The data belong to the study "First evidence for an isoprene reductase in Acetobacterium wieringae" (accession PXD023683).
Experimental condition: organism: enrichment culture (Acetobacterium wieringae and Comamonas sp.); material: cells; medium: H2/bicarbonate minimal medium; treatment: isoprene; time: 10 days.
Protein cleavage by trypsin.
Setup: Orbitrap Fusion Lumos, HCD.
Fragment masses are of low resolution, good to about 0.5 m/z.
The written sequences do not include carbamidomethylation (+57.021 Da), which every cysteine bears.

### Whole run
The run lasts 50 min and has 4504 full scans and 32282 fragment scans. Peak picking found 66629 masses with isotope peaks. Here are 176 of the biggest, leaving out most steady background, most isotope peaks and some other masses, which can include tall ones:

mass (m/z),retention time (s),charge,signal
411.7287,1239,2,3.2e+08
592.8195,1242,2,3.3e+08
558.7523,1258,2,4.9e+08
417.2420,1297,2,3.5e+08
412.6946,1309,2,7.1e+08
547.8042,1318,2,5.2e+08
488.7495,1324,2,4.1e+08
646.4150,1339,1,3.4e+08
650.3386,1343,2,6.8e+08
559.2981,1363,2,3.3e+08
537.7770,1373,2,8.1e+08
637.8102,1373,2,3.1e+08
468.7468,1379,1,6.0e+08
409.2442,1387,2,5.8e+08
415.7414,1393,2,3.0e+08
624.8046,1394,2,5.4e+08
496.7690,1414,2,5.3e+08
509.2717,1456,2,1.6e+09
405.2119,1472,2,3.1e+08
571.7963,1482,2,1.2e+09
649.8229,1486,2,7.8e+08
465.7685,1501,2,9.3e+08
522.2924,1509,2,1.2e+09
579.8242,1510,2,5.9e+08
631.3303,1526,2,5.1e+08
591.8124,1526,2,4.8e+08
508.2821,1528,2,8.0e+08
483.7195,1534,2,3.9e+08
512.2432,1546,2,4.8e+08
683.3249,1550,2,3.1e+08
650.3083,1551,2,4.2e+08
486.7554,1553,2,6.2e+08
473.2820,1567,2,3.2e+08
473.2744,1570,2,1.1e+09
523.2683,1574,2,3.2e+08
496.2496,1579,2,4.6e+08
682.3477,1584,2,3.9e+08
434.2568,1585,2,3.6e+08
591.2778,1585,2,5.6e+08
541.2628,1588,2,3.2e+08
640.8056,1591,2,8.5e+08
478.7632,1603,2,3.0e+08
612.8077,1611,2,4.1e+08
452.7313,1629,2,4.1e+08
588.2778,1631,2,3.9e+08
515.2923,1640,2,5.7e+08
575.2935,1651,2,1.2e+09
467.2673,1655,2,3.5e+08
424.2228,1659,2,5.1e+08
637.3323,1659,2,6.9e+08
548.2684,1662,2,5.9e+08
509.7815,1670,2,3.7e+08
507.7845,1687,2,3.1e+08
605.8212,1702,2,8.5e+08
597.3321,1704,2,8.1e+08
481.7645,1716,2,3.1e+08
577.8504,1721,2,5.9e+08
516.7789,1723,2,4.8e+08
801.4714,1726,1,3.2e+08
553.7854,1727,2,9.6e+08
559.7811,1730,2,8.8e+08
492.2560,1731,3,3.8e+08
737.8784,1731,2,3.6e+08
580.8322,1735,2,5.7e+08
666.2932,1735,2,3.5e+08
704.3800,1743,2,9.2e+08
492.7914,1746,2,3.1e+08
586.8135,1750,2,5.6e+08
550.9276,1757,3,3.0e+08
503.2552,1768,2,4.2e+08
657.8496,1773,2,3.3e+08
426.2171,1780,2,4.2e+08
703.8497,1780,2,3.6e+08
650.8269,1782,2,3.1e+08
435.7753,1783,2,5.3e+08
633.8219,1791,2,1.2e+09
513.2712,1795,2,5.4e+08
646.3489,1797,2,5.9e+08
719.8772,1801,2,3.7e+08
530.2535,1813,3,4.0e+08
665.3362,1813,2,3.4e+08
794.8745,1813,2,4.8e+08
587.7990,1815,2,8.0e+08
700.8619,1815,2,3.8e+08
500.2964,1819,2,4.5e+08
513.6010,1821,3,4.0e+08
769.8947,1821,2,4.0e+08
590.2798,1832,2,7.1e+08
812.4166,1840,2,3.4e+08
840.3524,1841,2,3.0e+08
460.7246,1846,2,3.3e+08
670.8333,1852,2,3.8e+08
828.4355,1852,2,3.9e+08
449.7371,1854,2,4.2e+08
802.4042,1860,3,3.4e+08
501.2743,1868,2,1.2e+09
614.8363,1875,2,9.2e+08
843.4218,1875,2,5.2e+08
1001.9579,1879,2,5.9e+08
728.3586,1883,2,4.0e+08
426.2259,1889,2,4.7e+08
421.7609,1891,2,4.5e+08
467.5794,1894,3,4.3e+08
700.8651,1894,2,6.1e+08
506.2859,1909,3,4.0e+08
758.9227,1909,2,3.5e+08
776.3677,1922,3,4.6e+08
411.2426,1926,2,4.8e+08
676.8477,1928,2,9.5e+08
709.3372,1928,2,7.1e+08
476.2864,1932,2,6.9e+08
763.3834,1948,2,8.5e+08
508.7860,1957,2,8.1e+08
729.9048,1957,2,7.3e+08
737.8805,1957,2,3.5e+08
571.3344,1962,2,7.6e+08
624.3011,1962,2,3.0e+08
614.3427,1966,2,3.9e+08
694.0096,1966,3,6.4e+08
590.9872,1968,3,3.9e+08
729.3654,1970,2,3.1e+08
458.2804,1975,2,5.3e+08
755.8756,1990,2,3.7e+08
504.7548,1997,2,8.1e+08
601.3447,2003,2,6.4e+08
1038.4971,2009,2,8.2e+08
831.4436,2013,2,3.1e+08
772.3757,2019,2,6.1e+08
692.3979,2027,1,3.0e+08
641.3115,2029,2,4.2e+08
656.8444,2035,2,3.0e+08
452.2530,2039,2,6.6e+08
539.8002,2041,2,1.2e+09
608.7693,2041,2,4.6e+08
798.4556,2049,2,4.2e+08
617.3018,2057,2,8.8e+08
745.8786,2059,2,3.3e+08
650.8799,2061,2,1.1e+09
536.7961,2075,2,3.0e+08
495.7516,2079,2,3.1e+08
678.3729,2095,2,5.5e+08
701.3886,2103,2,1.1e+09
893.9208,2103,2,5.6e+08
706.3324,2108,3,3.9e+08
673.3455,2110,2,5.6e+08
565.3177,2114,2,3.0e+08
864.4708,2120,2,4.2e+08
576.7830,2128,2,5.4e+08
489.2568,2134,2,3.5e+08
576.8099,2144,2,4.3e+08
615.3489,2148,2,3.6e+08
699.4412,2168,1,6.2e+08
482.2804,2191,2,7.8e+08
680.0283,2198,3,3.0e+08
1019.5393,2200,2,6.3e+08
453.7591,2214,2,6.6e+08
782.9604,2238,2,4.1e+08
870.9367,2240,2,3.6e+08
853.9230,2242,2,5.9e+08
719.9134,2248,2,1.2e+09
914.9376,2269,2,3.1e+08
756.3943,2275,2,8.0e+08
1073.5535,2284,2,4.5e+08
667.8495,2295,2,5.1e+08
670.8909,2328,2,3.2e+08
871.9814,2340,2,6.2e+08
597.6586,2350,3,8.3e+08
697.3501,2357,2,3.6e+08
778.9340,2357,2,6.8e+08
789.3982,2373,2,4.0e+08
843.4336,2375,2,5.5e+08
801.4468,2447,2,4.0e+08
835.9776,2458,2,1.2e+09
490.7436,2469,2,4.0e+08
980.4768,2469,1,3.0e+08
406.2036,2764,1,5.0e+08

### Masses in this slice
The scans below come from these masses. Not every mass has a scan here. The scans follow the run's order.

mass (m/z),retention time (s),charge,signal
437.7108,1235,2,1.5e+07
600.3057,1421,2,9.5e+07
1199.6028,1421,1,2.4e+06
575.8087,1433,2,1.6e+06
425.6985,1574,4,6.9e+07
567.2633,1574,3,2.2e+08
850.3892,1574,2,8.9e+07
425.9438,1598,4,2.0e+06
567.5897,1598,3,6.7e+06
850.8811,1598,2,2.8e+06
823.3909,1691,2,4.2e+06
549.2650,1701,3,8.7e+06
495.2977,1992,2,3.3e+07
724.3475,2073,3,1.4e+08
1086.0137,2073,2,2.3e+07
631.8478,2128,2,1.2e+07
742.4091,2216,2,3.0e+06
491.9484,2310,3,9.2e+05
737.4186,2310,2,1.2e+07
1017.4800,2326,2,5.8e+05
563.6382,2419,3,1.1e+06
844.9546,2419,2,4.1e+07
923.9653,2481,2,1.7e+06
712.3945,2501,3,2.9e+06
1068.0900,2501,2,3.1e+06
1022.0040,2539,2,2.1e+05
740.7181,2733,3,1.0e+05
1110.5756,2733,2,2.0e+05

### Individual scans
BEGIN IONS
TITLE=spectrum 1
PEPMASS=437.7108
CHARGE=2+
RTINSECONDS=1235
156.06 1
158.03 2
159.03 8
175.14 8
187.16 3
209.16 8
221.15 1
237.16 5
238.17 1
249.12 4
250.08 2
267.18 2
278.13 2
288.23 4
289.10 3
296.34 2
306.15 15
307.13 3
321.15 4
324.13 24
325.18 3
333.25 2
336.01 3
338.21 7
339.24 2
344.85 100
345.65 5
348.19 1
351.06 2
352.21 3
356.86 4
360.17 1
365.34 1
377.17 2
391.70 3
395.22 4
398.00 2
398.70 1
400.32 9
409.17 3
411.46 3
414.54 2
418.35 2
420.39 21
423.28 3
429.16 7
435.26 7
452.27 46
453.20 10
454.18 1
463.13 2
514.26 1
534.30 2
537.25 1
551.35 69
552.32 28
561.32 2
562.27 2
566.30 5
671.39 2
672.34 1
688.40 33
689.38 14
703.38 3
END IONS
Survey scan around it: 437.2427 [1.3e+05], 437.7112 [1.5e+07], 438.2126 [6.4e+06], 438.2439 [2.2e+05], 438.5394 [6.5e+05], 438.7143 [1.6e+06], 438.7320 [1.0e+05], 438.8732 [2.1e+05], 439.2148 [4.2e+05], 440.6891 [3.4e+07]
Candidates, best first: no confident match

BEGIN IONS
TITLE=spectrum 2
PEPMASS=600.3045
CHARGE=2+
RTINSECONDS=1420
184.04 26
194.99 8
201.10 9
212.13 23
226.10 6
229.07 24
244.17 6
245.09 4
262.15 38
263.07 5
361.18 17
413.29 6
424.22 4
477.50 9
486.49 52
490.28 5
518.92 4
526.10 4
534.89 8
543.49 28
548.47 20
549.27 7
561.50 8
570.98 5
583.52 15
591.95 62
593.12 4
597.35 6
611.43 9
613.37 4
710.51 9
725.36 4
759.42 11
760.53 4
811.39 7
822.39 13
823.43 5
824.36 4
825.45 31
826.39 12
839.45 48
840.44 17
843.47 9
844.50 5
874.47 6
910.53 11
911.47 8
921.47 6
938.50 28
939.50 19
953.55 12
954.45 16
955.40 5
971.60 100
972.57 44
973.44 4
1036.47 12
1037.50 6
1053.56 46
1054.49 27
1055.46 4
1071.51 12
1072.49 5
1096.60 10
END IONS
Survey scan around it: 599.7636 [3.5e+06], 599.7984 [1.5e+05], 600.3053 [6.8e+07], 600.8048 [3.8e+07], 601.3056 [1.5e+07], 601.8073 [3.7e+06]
Candidates, best first:
- NNPDRLEVDK (0.99)
Fragment ions: 201.10: a2; 212.13: b2-NH3; 229.07: b2; 244.17: y2-H2O; 262.15: y2; 361.18: y3; 413.29: a4; 424.22: b4-NH3; 477.50: y8-H2O²⁺; 486.49: y8²⁺; 490.28: y4; 543.49: y9²⁺; 597.35: b5; 710.51: b6; 759.42: y6; 760.53: y6 M+1; 811.39: a7; 822.39: b7-NH3; 823.43: b7-NH3 M+1; 839.45: b7; 840.44: b7 M+1; 874.47: y7; 910.53: a8; 921.47: b8-NH3; 938.50: b8; 939.50: b8 M+1; 953.55: y8-H2O; 954.45: y8-NH3; 955.40: y8-NH3 M+1; 971.60: y8; 972.57: y8 M+1; 1036.47: b9-NH3; 1037.50: b9-NH3 M+1; 1053.56: b9; 1054.49: b9 M+1

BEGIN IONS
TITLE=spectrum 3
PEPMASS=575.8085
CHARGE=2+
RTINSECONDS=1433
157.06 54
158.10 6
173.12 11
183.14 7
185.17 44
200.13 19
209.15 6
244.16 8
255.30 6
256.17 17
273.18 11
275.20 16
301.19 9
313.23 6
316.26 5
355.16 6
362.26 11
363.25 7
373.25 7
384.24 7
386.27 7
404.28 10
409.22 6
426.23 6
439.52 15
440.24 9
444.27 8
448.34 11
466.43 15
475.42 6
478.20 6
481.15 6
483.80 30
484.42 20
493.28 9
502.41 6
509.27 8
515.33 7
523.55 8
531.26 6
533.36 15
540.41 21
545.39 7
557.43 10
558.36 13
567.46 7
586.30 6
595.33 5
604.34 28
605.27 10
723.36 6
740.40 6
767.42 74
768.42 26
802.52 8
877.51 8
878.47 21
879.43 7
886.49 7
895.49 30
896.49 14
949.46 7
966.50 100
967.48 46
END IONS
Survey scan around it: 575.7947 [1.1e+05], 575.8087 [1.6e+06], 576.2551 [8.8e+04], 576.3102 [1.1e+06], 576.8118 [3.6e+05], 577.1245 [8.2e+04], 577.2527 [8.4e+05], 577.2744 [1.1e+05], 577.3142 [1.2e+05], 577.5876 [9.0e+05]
Candidates, best first:
- ALAQYAEEKK (0.99)
Fragment ions: 157.06: a2; 185.17: b2; 256.17: b3; 275.20: y2; 384.24: b4; 386.27: y3-H2O; 404.28: y3; 448.34: y7²⁺; 483.80: y8²⁺; 515.33: y4-H2O; 533.36: y4; 540.41: y9²⁺; 586.30: y5-H2O; 604.34: y5; 605.27: y5 M+1; 767.42: y6; 768.42: y6 M+1; 877.51: y7-H2O; 878.47: y7-NH3; 879.43: y7-NH3 M+1; 895.49: y7; 896.49: y7 M+1; 949.46: y8-NH3; 966.50: y8; 967.48: y8 M+1

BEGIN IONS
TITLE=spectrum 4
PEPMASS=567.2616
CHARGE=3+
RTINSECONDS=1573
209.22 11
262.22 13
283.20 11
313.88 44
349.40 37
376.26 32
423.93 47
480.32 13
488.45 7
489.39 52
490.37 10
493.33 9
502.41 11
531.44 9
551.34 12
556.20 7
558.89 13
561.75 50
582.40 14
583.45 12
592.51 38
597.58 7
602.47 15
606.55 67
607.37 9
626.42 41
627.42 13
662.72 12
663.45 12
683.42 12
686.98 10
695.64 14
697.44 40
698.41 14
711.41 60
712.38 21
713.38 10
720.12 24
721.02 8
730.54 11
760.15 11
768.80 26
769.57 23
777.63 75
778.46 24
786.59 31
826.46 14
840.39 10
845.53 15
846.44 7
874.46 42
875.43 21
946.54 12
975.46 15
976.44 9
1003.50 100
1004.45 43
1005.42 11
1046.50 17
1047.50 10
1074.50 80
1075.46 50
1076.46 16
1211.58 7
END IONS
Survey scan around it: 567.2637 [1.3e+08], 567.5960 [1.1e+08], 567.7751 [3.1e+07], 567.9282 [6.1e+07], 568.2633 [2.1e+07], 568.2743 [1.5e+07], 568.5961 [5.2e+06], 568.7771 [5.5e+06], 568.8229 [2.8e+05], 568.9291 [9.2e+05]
Candidates, best first:
- YFRDEYEAHINDK (0.99)
Fragment ions: 262.22: y2; 283.20: a2; 313.88: y5²⁺; 349.40: y6²⁺; 376.26: y3; 489.39: y4; 490.37: y4 M+1; 493.33: b7-H2O²⁺; 502.41: b7²⁺; 582.40: b4; 597.58: b9-H2O²⁺; 606.55: b9²⁺; 626.42: y5; 627.42: y5 M+1; 683.42: a5; 695.64: y11²⁺; 697.44: y6; 698.41: y6 M+1; 711.41: b5; 712.38: b5 M+1; 720.12: b11²⁺; 777.63: b12²⁺; 826.46: y7; 874.46: b6; 875.43: b6 M+1; 1003.50: b7; 1004.45: b7 M+1; 1074.50: b8; 1075.46: b8 M+1; 1211.58: b9

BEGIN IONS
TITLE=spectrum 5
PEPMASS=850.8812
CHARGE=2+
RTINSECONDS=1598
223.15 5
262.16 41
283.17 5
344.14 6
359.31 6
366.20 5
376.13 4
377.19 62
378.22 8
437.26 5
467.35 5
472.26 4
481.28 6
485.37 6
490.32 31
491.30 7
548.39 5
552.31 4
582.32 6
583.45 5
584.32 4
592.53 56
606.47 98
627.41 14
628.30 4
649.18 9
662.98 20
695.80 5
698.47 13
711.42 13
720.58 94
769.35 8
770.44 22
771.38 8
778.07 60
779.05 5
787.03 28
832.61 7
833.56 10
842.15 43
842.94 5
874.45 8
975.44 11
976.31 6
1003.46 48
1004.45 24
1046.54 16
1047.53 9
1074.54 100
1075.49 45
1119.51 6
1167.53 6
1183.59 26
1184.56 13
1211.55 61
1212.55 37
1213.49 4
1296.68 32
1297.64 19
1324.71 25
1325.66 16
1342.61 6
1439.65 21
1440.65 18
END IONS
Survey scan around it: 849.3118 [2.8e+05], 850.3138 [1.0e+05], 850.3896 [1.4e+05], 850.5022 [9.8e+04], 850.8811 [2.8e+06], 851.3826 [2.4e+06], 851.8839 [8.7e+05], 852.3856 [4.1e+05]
Compared with scan 4, this peptide measures about 0.98 Da heavier. Shared peaks include that scan's b7, b8, b9, b9²⁺, b11²⁺, b12²⁺, y2 and y11²⁺.
Candidates, best first:
- YFRDEYEAHIN[Deamidated]DK (0.99)
Fragment ions: 262.16: y2; 283.17: a2; 359.31: y3-H2O; 377.19: y3; 378.22: y3 M+1; 467.35: b3; 472.26: y4-H2O; 490.32: y4; 491.30: y4 M+1; 582.32: b4; 606.47: b9²⁺; 627.41: y5; 628.30: y5 M+1; 662.98: b10²⁺; 695.80: y11²⁺; 698.47: y6; 711.42: b5; 720.58: b11²⁺; 778.07: b12²⁺; 842.15: p-H2O²⁺; 874.45: b6; 975.44: a7; 1003.46: b7; 1004.45: b7 M+1; 1046.54: a8; 1074.54: b8; 1075.49: b8 M+1; 1119.51: y9; 1183.59: a9; 1211.55: b9; 1212.55: b9 M+1; 1324.71: b10; 1325.66: b10 M+1; 1439.65: b11; 1440.65: b11 M+1

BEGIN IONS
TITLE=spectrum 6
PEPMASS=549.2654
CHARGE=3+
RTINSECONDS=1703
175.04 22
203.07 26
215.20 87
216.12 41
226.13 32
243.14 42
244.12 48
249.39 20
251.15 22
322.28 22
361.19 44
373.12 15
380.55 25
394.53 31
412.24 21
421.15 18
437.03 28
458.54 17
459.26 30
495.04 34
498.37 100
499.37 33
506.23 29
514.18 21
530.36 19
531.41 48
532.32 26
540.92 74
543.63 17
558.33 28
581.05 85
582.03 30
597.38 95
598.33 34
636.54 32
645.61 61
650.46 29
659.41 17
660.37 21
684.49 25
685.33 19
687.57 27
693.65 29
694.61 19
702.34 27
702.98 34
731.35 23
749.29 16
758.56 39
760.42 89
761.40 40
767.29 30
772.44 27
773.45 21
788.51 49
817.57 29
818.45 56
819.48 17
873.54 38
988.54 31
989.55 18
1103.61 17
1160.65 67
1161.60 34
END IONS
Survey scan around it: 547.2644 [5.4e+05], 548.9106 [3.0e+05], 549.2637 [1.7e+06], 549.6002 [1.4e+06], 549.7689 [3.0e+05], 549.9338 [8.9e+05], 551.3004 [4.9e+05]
Candidates, best first:
- LENEGDDLYVHSVR (0.99)
Fragment ions: 175.04: y1; 215.20: a2; 243.14: b2; 361.19: y3; 495.04: y8²⁺; 498.37: y4; 499.37: y4 M+1; 581.05: y10²⁺; 597.38: y5; 598.33: y5 M+1; 645.61: y11²⁺; 702.34: y12²⁺; 760.42: y6; 761.40: y6 M+1; 767.29: y13²⁺; 873.54: y7; 988.54: y8; 989.55: y8 M+1; 1103.61: y9; 1160.65: y10; 1161.60: y10 M+1

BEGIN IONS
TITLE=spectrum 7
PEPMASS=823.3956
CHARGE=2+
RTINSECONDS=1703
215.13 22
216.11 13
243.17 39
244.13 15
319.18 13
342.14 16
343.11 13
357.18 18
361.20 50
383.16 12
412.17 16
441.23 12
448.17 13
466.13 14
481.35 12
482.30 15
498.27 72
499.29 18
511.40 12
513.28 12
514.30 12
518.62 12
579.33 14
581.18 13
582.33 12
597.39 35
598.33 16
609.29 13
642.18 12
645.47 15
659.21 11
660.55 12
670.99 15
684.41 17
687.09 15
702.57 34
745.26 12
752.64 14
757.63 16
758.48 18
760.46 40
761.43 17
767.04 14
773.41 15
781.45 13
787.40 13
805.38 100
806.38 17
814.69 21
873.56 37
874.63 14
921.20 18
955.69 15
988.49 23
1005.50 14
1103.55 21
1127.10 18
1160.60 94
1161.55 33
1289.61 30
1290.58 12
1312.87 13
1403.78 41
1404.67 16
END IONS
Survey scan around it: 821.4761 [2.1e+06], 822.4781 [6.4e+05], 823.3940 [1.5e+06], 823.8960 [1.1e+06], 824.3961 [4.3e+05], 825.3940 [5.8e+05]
Same neutral mass as scan 6, in a different charge state and at about the same time. The peaks in common include that scan's y6, y7, y8, y9, y10, y11²⁺, y12²⁺ and y13²⁺.
Candidates, best first:
- LENEGDDLYVHSVR (0.99)
Fragment ions: 215.13: a2; 243.17: b2; 357.18: b3; 361.20: y3; 498.27: y4; 499.29: y4 M+1; 579.33: y5-H2O; 597.39: y5; 598.33: y5 M+1; 645.47: y11²⁺; 702.57: y12²⁺; 760.46: y6; 761.43: y6 M+1; 767.04: y13²⁺; 773.41: b7; 814.69: p-H2O²⁺; 873.56: y7; 874.63: y7 M+1; 988.49: y8; 1103.55: y9; 1160.60: y10; 1161.55: y10 M+1; 1289.61: y11; 1290.58: y11 M+1; 1403.78: y12; 1404.67: y12 M+1

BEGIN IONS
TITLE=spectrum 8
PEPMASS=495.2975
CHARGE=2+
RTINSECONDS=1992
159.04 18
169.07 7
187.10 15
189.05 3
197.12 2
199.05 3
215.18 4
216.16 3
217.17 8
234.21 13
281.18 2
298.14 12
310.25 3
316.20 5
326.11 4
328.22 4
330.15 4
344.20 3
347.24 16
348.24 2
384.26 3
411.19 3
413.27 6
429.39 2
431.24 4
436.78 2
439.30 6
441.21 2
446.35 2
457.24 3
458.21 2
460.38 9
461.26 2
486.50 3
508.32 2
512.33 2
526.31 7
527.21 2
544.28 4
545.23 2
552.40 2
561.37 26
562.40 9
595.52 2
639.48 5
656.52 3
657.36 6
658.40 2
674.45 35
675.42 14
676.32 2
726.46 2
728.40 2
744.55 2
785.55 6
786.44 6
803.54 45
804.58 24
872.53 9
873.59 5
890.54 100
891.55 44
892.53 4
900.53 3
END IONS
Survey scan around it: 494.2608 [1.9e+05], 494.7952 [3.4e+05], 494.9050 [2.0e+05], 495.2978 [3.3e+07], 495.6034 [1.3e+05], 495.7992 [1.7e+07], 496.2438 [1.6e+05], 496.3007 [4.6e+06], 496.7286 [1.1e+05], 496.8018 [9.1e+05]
Candidates, best first:
- VSELTLLSK (0.99)
Fragment ions: 159.04: a2; 169.07: b2-H2O; 187.10: b2; 217.17: y2-NH3; 234.21: y2; 298.14: b3-H2O; 316.20: b3; 330.15: y3-NH3; 347.24: y3; 411.19: b4-H2O; 460.38: y4; 461.26: y4 M+1; 512.33: b5-H2O; 544.28: y5-NH3; 545.23: y5-NH3 M+1; 561.37: y5; 562.40: y5 M+1; 656.52: y6-H2O; 657.36: y6-NH3; 658.40: y6-NH3 M+1; 674.45: y6; 675.42: y6 M+1; 785.55: y7-H2O; 803.54: y7; 804.58: y7 M+1; 872.53: y8-H2O; 890.54: y8; 891.55: y8 M+1

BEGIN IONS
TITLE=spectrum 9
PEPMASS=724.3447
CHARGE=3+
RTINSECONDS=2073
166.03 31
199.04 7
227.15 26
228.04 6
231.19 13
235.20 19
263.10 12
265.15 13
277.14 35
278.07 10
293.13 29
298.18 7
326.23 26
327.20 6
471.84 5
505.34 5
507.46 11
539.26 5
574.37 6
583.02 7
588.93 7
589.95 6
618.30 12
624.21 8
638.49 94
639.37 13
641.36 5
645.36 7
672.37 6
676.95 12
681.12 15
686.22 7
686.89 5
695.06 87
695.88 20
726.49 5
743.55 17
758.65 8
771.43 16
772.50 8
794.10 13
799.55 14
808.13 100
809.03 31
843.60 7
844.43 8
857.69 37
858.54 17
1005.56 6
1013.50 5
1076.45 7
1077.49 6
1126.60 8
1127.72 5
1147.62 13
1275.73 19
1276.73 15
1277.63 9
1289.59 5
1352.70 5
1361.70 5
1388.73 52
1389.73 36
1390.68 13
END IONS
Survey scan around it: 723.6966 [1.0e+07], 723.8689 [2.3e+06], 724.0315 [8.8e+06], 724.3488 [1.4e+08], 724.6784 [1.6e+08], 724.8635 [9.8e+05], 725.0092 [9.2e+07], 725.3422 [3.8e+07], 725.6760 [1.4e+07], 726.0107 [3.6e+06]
Candidates, best first:
- VYAGNEHPHAAQLPEVYEF (0.99)
Fragment ions: 166.03: y1; 235.20: a2; 263.10: b2; 277.14: y2-H2O; 505.34: b5; 574.37: b11²⁺; 638.49: b12²⁺; 695.06: b13²⁺; 743.55: b14²⁺; 771.43: b7; 772.50: b7 M+1; 808.13: b15²⁺; 857.69: b16²⁺; 1005.56: b9; 1076.45: b10; 1077.49: b10 M+1; 1147.62: b11; 1275.73: b12; 1276.73: b12 M+1; 1388.73: b13; 1389.73: b13 M+1

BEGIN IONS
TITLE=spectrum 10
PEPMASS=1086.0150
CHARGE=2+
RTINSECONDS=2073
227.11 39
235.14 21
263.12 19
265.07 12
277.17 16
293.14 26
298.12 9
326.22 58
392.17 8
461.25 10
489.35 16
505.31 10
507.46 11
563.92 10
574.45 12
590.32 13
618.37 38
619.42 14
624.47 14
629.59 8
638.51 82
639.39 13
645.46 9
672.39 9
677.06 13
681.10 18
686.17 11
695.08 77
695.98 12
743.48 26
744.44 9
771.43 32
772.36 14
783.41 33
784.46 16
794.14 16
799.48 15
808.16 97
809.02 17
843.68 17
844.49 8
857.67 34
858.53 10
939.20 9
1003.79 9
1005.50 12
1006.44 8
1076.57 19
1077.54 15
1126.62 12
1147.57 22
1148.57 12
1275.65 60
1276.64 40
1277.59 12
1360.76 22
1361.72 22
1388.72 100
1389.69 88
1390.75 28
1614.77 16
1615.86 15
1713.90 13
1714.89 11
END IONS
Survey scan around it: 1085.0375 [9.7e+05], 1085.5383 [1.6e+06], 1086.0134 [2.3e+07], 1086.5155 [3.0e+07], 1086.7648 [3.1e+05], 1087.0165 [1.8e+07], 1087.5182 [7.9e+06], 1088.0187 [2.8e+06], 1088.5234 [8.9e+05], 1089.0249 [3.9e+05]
The same neutral mass as scan 9, at another charge and at about the same time. Shared peaks include that scan's b11, b11²⁺, b12, b12²⁺, b13, b13²⁺, b15²⁺ and b16²⁺.
Candidates, best first:
- VYAGNEHPHAAQLPEVYEF (0.99)
Fragment ions: 235.14: a2; 263.12: b2; 277.17: y2-H2O; 505.31: b5; 574.45: b11²⁺; 629.59: b12-H2O²⁺; 638.51: b12²⁺; 695.08: b13²⁺; 743.48: a7 or b14²⁺; 771.43: b7; 772.36: b7 M+1; 783.41: y6; 784.46: y6 M+1; 808.16: b15²⁺; 857.67: b16²⁺; 939.20: b17²⁺; 1005.50: b9; 1076.57: b10; 1077.54: b10 M+1; 1147.57: b11; 1275.65: b12; 1276.64: b12 M+1; 1360.76: a13; 1388.72: b13; 1389.69: b13 M+1; 1614.77: b15; 1615.86: b15 M+1; 1713.90: b16; 1714.89: b16 M+1

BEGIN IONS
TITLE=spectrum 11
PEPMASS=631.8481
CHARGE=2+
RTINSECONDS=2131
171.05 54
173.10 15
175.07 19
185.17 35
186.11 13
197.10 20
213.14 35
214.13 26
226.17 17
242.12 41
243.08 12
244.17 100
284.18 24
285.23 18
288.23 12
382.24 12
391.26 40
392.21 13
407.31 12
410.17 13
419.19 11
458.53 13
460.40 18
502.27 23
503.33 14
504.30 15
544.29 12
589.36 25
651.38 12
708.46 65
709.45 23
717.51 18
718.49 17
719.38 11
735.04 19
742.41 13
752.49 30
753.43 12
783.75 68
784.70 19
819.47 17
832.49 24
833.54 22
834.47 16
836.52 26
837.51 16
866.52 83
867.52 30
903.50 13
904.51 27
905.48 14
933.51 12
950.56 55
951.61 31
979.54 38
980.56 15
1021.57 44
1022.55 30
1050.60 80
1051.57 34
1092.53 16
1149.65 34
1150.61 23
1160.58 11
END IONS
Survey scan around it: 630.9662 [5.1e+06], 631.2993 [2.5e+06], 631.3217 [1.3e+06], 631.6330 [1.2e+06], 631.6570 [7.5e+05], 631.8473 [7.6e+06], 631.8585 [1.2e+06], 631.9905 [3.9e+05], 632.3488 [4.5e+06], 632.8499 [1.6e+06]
Candidates, best first:
- LGAANQGFLFPK (0.99)
Fragment ions: 171.05: b2; 226.17: y2-H2O; 242.12: b3; 244.17: y2; 391.26: y3; 392.21: y3 M+1; 410.17: b5-NH3; 504.30: y4; 651.38: y5; 708.46: y6; 709.45: y6 M+1; 742.41: b8-NH3; 819.47: y7-NH3; 836.52: y7; 837.51: y7 M+1; 933.51: y8-NH3; 950.56: y8; 951.61: y8 M+1; 1021.57: y9; 1022.55: y9 M+1; 1092.53: y10; 1149.65: y11; 1150.61: y11 M+1

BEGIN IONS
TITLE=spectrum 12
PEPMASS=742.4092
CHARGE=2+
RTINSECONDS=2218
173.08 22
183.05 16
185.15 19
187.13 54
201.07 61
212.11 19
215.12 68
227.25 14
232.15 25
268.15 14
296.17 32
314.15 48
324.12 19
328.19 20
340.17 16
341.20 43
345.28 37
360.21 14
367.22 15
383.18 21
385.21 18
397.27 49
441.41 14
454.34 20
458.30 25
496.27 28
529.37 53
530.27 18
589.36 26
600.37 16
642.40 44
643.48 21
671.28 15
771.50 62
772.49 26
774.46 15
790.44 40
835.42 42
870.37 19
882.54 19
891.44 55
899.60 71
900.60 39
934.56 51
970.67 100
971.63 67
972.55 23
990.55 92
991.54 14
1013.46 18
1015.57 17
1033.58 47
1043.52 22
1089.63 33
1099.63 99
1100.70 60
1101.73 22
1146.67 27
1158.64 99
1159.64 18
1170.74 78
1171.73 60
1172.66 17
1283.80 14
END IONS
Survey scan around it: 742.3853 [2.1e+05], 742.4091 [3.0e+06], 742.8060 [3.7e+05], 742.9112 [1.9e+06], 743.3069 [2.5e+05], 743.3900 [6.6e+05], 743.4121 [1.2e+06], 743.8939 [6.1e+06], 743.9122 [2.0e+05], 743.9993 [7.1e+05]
Candidates, best first:
- EALAEAQEIALLGR (0.99)
Fragment ions: 173.08: a2; 183.05: b2-H2O; 201.07: b2; 232.15: y2; 296.17: b3-H2O; 314.15: b3; 328.19: y3-NH3; 345.28: y3; 367.22: b4-H2O; 385.21: b4; 441.41: y8-H2O²⁺ or y4-NH3; 458.30: y4; 496.27: b5-H2O; 529.37: y5; 530.27: y5 M+1; 642.40: y6 or y12²⁺; 771.50: y7; 772.49: y7 M+1; 882.54: y8-NH3; 899.60: y8; 900.60: y8 M+1; 970.67: y9; 971.63: y9 M+1; 1099.63: y10; 1100.70: y10 M+1; 1170.74: y11; 1171.73: y11 M+1; 1283.80: y12

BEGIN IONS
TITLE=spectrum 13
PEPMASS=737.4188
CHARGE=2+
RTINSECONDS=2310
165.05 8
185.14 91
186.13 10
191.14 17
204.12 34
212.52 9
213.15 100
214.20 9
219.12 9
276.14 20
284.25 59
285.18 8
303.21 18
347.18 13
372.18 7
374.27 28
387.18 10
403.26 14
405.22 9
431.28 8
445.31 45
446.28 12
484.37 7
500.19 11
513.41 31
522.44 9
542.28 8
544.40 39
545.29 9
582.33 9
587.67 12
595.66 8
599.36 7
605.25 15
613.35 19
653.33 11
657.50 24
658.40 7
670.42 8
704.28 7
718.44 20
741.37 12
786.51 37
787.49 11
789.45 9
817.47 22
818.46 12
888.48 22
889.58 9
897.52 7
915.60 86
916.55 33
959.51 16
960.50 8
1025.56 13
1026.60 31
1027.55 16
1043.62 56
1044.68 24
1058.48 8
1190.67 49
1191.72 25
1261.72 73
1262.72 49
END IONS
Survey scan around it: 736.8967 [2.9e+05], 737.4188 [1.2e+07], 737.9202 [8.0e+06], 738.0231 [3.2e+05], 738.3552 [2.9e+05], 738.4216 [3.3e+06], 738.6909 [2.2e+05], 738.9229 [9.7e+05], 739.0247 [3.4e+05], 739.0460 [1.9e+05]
Candidates, best first:
- IVAFQEEIVAAVGK (0.99)
Fragment ions: 185.14: a2; 204.12: y2; 213.15: b2; 284.25: b3; 303.21: y3; 374.27: y4; 403.26: a4; 431.28: b4; 445.31: y5; 446.28: y5 M+1; 522.44: y10²⁺; 542.28: b5-NH3; 544.40: y6; 545.29: y6 M+1; 657.50: y7; 658.40: y7 M+1; 670.42: b6-H2O; 786.51: y8; 787.49: y8 M+1; 789.45: a7; 817.47: b7; 818.46: b7 M+1; 897.52: y9-H2O; 915.60: y9; 916.55: y9 M+1; 1025.56: y10-H2O; 1026.60: y10-NH3; 1027.55: y10-NH3 M+1; 1043.62: y10; 1044.68: y10 M+1; 1190.67: y11; 1191.72: y11 M+1; 1261.72: y12; 1262.72: y12 M+1

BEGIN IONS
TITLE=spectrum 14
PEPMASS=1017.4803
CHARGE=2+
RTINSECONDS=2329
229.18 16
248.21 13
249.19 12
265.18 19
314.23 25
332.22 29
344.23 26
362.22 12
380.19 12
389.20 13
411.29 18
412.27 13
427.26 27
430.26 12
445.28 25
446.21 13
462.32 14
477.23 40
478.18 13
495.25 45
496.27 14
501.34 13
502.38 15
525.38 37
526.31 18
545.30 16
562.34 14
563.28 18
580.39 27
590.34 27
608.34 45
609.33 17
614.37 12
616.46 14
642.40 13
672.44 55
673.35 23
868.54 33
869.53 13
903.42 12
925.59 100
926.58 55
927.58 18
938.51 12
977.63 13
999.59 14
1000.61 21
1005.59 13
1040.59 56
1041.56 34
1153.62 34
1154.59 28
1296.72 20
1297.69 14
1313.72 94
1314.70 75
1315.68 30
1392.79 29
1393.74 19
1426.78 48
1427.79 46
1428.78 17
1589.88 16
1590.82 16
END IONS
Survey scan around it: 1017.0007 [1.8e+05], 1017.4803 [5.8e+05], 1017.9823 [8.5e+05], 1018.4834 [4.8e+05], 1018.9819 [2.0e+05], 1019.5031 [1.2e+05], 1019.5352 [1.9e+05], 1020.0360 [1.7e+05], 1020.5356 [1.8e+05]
Candidates, best first:
- IDDTYICLDGPVFNYTK (0.99)
Fragment ions: 229.18: b2; 248.21: y2; 344.23: b3; 411.29: y3; 427.26: b4-H2O; 445.28: b4; 525.38: y4; 526.31: y4 M+1; 580.39: a5; 590.34: b5-H2O; 608.34: b5; 609.33: b5 M+1; 672.44: y5; 673.35: y5 M+1; 868.54: y7; 869.53: y7 M+1; 903.42: y15²⁺; 925.59: y8; 926.58: y8 M+1; 1040.59: y9; 1041.56: y9 M+1; 1153.62: y10; 1154.59: y10 M+1; 1296.72: y11-NH3; 1297.69: y11-NH3 M+1; 1313.72: y11; 1314.70: y11 M+1; 1426.78: y12; 1427.79: y12 M+1; 1589.88: y13; 1590.82: y13 M+1

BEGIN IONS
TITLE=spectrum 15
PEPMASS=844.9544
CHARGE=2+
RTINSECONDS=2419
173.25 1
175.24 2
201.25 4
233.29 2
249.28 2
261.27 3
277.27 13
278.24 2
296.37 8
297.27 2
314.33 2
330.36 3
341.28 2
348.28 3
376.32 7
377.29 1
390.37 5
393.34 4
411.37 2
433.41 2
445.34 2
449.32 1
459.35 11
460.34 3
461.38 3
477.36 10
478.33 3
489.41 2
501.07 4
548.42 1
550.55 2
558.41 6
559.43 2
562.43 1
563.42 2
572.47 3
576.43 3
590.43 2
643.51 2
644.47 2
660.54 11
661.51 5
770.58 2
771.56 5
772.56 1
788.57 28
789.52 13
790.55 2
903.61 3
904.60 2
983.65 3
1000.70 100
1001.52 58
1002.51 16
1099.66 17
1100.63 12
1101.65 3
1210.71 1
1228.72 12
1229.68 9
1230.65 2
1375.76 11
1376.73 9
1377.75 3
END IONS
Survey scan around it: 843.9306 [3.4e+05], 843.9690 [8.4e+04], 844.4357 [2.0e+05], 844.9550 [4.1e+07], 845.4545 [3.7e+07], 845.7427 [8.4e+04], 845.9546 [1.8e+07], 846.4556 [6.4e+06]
Candidates, best first:
- ISIFEVPDQPGIAFR (0.99)
Fragment ions: 173.25: a2; 175.24: y1; 201.25: b2; 296.37: b3-H2O; 314.33: b3; 376.32: y3-NH3; 377.29: y3-NH3 M+1; 393.34: y3; 461.38: b4; 489.41: y4-NH3; 501.07: y9²⁺; 563.42: y5; 572.47: b5-H2O; 590.43: b5; 643.51: y6-NH3; 660.54: y6; 770.58: y7-H2O; 771.56: y7-NH3; 772.56: y7-NH3 M+1; 788.57: y7; 789.52: y7 M+1; 903.61: y8; 904.60: y8 M+1; 983.65: y9-NH3; 1000.70: y9; 1001.52: y9 M+1; 1099.66: y10; 1100.63: y10 M+1; 1210.71: y11-H2O; 1228.72: y11; 1229.68: y11 M+1; 1375.76: y12; 1376.73: y12 M+1

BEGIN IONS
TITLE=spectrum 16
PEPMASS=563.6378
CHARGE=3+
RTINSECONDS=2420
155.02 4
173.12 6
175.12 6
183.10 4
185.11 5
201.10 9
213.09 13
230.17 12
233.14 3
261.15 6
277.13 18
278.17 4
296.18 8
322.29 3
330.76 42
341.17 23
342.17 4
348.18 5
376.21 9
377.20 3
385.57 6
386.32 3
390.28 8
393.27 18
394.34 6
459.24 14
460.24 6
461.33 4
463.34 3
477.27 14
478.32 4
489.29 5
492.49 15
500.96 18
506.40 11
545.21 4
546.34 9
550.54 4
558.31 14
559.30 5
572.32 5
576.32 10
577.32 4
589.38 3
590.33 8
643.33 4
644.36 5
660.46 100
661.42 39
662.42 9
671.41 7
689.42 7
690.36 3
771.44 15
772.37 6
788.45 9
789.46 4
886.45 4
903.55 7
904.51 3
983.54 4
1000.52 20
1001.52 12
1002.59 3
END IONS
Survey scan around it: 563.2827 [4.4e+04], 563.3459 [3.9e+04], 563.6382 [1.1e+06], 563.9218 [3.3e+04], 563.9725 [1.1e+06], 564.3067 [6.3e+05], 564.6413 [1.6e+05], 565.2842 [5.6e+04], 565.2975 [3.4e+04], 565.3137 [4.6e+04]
Same neutral mass as scan 15, in a different charge state and at about the same time. Recurring here: that scan's b2, b5, y1, y3, y6, y8, y9 and y9²⁺.
Candidates, best first:
- ISIFEVPDQPGIAFR (0.99)
Fragment ions: 173.12: a2; 175.12: y1; 183.10: b2-H2O; 201.10: b2; 296.18: b3-H2O; 322.29: y2; 330.76: y6²⁺; 376.21: y3-NH3; 377.20: y3-NH3 M+1; 393.27: y3; 394.34: y3 M+1; 489.29: y4-NH3; 500.96: y9²⁺; 506.40: y4; 546.34: y5-NH3; 550.54: y10²⁺; 572.32: b5-H2O; 590.33: b5; 643.33: y6-NH3; 660.46: y6; 661.42: y6 M+1; 671.41: b6-H2O; 689.42: b6; 690.36: b6 M+1; 771.44: y7-NH3; 772.37: y7-NH3 M+1; 788.45: y7 or y14²⁺; 886.45: y8-NH3; 903.55: y8; 904.51: y8 M+1; 983.54: y9-NH3; 1000.52: y9; 1001.52: y9 M+1

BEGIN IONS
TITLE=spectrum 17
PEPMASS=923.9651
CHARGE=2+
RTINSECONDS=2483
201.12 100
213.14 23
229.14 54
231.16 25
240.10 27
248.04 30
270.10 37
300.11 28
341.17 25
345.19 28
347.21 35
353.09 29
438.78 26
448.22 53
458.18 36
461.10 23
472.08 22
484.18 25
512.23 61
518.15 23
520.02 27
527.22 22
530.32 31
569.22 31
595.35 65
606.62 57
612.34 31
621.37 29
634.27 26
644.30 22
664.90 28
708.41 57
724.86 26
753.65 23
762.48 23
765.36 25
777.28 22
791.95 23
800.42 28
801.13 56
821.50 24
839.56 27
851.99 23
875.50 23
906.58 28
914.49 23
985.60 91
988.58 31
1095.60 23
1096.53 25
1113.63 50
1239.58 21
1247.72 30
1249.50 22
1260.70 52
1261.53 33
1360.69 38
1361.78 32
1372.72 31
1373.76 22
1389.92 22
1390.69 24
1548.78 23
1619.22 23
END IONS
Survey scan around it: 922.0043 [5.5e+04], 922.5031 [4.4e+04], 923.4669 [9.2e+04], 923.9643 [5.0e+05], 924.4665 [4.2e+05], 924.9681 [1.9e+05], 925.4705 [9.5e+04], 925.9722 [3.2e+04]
Candidates, best first:
- DIAGTEFQNYLFTVTK (0.99)
Fragment ions: 201.12: a2; 229.14: b2; 231.16: y2-NH3; 248.04: y2; 300.11: b3; 347.21: y3; 448.22: y4; 458.18: b5; 569.22: b6-H2O; 595.35: y5; 708.41: y6; 765.36: y13-H2O²⁺; 985.60: y8; 1095.60: y9-H2O; 1096.53: y9-NH3; 1113.63: y9; 1260.70: y10; 1261.53: y10 M+1; 1372.72: y11-NH3; 1373.76: y11-NH3 M+1

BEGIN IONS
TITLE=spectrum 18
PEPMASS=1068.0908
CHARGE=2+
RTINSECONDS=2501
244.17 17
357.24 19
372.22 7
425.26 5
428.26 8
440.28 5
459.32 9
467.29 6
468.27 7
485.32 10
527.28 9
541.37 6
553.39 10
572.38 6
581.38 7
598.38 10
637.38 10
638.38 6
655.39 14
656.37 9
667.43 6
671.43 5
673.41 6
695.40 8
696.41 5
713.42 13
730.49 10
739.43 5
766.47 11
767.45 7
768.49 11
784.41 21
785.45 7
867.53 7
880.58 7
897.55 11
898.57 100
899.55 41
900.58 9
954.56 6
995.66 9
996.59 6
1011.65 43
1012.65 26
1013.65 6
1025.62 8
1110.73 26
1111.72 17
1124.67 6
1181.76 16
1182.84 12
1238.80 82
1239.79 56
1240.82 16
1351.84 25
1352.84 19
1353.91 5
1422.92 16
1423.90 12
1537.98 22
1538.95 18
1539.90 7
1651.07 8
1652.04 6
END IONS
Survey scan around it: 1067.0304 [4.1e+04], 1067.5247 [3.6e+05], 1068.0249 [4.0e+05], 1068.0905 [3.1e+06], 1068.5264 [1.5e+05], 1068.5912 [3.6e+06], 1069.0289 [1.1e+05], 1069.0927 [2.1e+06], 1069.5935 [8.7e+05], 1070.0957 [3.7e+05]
Candidates, best first:
- AGLDQLDALGAVLPAGTLSGAPK (0.99)
Fragment ions: 244.17: y2; 357.24: b4; 372.22: y4; 459.32: y5; 467.29: b5-H2O; 468.27: b5-NH3; 485.32: b5; 572.38: y6; 581.38: b6-NH3; 598.38: b6; 655.39: y7-H2O; 667.43: y15-H2O²⁺; 673.41: y7; 695.40: b7-H2O; 713.42: b7; 730.49: y8; 766.47: b8-H2O; 784.41: b8; 785.45: b8 M+1; 897.55: b9; 898.57: y10; 899.55: y10 M+1; 954.56: b10; 1011.65: y11; 1012.65: y11 M+1; 1025.62: b11; 1110.73: y12; 1111.72: y12 M+1; 1124.67: b12; 1181.76: y13; 1182.84: y13 M+1; 1238.80: y14; 1239.79: y14 M+1; 1351.84: y15; 1352.84: y15 M+1; 1422.92: y16; 1423.90: y16 M+1; 1537.98: y17; 1538.95: y17 M+1; 1651.07: y18; 1652.04: y18 M+1

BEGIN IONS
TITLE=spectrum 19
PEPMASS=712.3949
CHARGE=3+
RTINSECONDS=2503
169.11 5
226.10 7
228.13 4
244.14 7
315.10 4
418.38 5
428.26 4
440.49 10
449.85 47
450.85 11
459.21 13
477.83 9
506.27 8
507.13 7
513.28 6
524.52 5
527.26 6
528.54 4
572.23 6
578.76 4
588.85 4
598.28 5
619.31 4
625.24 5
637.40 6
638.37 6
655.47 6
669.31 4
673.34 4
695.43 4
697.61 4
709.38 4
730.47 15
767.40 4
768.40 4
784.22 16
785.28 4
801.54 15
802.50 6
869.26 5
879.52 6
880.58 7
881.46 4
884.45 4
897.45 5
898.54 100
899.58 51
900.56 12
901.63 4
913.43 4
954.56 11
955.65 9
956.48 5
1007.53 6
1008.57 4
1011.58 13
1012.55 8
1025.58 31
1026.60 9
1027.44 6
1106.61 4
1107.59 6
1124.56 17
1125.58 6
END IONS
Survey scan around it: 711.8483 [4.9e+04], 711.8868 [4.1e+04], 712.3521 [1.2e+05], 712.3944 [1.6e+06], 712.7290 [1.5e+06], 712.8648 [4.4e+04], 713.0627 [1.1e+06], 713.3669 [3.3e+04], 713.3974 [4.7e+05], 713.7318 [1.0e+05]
The same neutral mass as scan 18, at another charge and at about the same time. Shared peaks include scan 18's b11, b12, y2, y5, y7, y8, y10 and y11.
Candidates, best first:
- AGLDQLDALGAVLPAGTLSGAPK (0.99)
Fragment ions: 244.14: y2; 449.85: y10²⁺; 459.21: y5; 477.83: b10²⁺; 506.27: y11²⁺; 513.28: b11²⁺; 598.28: b6; 655.47: y7-H2O; 673.34: y7; 730.47: y8; 767.40: b8-NH3; 801.54: y9; 802.50: y9 M+1; 879.52: b9-H2O; 897.45: b9; 898.54: y10; 899.58: y10 M+1; 954.56: b10; 955.65: b10 M+1; 1007.53: b11-H2O; 1008.57: b11-H2O M+1; 1011.58: y11; 1012.55: y11 M+1; 1025.58: b11; 1026.60: b11 M+1; 1106.61: b12-H2O; 1107.59: b12-NH3; 1124.56: b12; 1125.58: b12 M+1

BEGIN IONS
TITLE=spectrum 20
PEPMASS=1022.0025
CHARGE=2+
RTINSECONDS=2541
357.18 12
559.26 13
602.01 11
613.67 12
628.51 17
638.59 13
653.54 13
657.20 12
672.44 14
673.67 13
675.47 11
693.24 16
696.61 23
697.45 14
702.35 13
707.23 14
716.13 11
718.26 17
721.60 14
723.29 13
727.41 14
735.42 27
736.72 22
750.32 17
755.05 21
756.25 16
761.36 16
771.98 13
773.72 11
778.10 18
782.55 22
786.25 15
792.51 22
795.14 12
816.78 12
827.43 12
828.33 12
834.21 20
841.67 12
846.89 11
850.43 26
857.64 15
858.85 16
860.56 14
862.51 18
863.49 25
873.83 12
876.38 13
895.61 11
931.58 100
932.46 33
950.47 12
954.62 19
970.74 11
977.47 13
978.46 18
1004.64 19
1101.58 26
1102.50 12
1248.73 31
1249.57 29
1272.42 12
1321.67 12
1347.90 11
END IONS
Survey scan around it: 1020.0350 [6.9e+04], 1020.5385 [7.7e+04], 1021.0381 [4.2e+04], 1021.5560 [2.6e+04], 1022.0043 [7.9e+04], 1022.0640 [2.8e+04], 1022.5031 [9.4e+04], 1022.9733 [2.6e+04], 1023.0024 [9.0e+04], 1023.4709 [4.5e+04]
Candidates, best first:
- GYAFQEVFGIPVPNAYDR (0.90)
Fragment ions: 735.42: y6; 931.58: y8; 932.46: y8 M+1; 1101.58: y10; 1102.50: y10 M+1; 1248.73: y11; 1249.57: y11 M+1; 1347.90: y12

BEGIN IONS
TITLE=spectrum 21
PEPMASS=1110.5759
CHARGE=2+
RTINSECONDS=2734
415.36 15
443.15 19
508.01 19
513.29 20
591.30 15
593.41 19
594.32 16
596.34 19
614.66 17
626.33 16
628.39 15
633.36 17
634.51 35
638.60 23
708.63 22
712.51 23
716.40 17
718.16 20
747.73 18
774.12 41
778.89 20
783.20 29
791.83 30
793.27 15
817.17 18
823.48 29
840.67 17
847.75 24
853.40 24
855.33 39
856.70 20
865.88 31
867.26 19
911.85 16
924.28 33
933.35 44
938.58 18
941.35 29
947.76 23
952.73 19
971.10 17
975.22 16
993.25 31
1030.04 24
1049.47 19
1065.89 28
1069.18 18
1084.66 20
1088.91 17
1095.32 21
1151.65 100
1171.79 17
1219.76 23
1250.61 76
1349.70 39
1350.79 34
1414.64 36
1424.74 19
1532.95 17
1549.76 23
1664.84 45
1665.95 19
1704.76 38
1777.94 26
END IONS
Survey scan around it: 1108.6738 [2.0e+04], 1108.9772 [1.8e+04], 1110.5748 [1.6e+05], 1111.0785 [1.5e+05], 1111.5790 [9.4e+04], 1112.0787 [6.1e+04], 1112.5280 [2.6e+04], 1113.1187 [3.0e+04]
Candidates, best first:
- IESILDSIVVSMNSVESQAAK (0.90)
Fragment ions: 415.36: a4; 443.15: b4; 633.36: y6; 853.40: b8-H2O; 933.35: y9; 1151.65: y11; 1250.61: y12; 1349.70: y13; 1350.79: y13 M+1; 1549.76: y15; 1664.84: y16; 1665.95: y16 M+1; 1777.94: y17

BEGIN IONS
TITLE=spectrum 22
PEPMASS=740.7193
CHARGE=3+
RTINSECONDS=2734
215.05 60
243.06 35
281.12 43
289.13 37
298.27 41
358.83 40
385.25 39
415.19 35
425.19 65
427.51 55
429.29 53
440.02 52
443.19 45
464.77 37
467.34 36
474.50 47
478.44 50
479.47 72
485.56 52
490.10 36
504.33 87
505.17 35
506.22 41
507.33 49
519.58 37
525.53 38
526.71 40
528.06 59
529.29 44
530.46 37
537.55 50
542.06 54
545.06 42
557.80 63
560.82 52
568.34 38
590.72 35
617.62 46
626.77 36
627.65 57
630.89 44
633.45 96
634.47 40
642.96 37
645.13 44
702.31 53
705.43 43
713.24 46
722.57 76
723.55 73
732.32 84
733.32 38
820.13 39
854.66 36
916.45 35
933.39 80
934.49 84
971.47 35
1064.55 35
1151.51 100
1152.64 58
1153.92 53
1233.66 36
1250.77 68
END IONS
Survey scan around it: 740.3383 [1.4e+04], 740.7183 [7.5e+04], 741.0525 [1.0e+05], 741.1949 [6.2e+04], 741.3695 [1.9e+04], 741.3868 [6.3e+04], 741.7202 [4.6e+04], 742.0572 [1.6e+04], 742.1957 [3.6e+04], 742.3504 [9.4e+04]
The same neutral mass as scan 21, at another charge and at about the same time. The peaks in common include scan 21's b4, y6, y9, y11 and y12.
Candidates, best first:
- IESILDSIVVSMNSVESQAAK (0.99)
Fragment ions: 215.05: a2; 243.06: b2; 289.13: y3; 443.19: b4; 504.33: y5; 505.17: y5 M+1; 633.45: y6; 634.47: y6 M+1; 732.32: y7; 733.32: y7 M+1; 933.39: y9; 1064.55: y10; 1151.51: y11; 1152.64: y11 M+1; 1250.77: y12

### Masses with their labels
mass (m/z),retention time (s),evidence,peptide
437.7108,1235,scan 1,not assigned
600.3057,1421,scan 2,NNPDRLEVDK
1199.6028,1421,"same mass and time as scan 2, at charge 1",NNPDRLEVDK
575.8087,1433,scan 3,ALAQYAEEKK
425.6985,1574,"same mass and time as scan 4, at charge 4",YFRDEYEAHINDK
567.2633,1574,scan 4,YFRDEYEAHINDK
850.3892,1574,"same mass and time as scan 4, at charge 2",YFRDEYEAHINDK
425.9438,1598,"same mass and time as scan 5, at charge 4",YFRDEYEAHIN[Deamidated]DK
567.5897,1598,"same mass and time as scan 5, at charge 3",YFRDEYEAHIN[Deamidated]DK
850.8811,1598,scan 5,YFRDEYEAHIN[Deamidated]DK
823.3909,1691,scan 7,LENEGDDLYVHSVR
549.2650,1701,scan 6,LENEGDDLYVHSVR
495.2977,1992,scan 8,VSELTLLSK
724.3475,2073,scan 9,VYAGNEHPHAAQLPEVYEF
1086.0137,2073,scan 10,VYAGNEHPHAAQLPEVYEF
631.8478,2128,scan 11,LGAANQGFLFPK
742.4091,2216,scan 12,EALAEAQEIALLGR
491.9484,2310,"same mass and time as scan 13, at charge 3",IVAFQEEIVAAVGK
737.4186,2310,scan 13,IVAFQEEIVAAVGK
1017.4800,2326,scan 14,IDDTYICLDGPVFNYTK
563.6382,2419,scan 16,ISIFEVPDQPGIAFR
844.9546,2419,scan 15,ISIFEVPDQPGIAFR
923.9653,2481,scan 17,DIAGTEFQNYLFTVTK
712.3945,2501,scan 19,AGLDQLDALGAVLPAGTLSGAPK
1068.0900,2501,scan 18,AGLDQLDALGAVLPAGTLSGAPK
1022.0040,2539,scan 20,GYAFQEVFGIPVPNAYDR
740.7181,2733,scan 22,IESILDSIVVSMNSVESQAAK
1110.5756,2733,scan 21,IESILDSIVVSMNSVESQAAK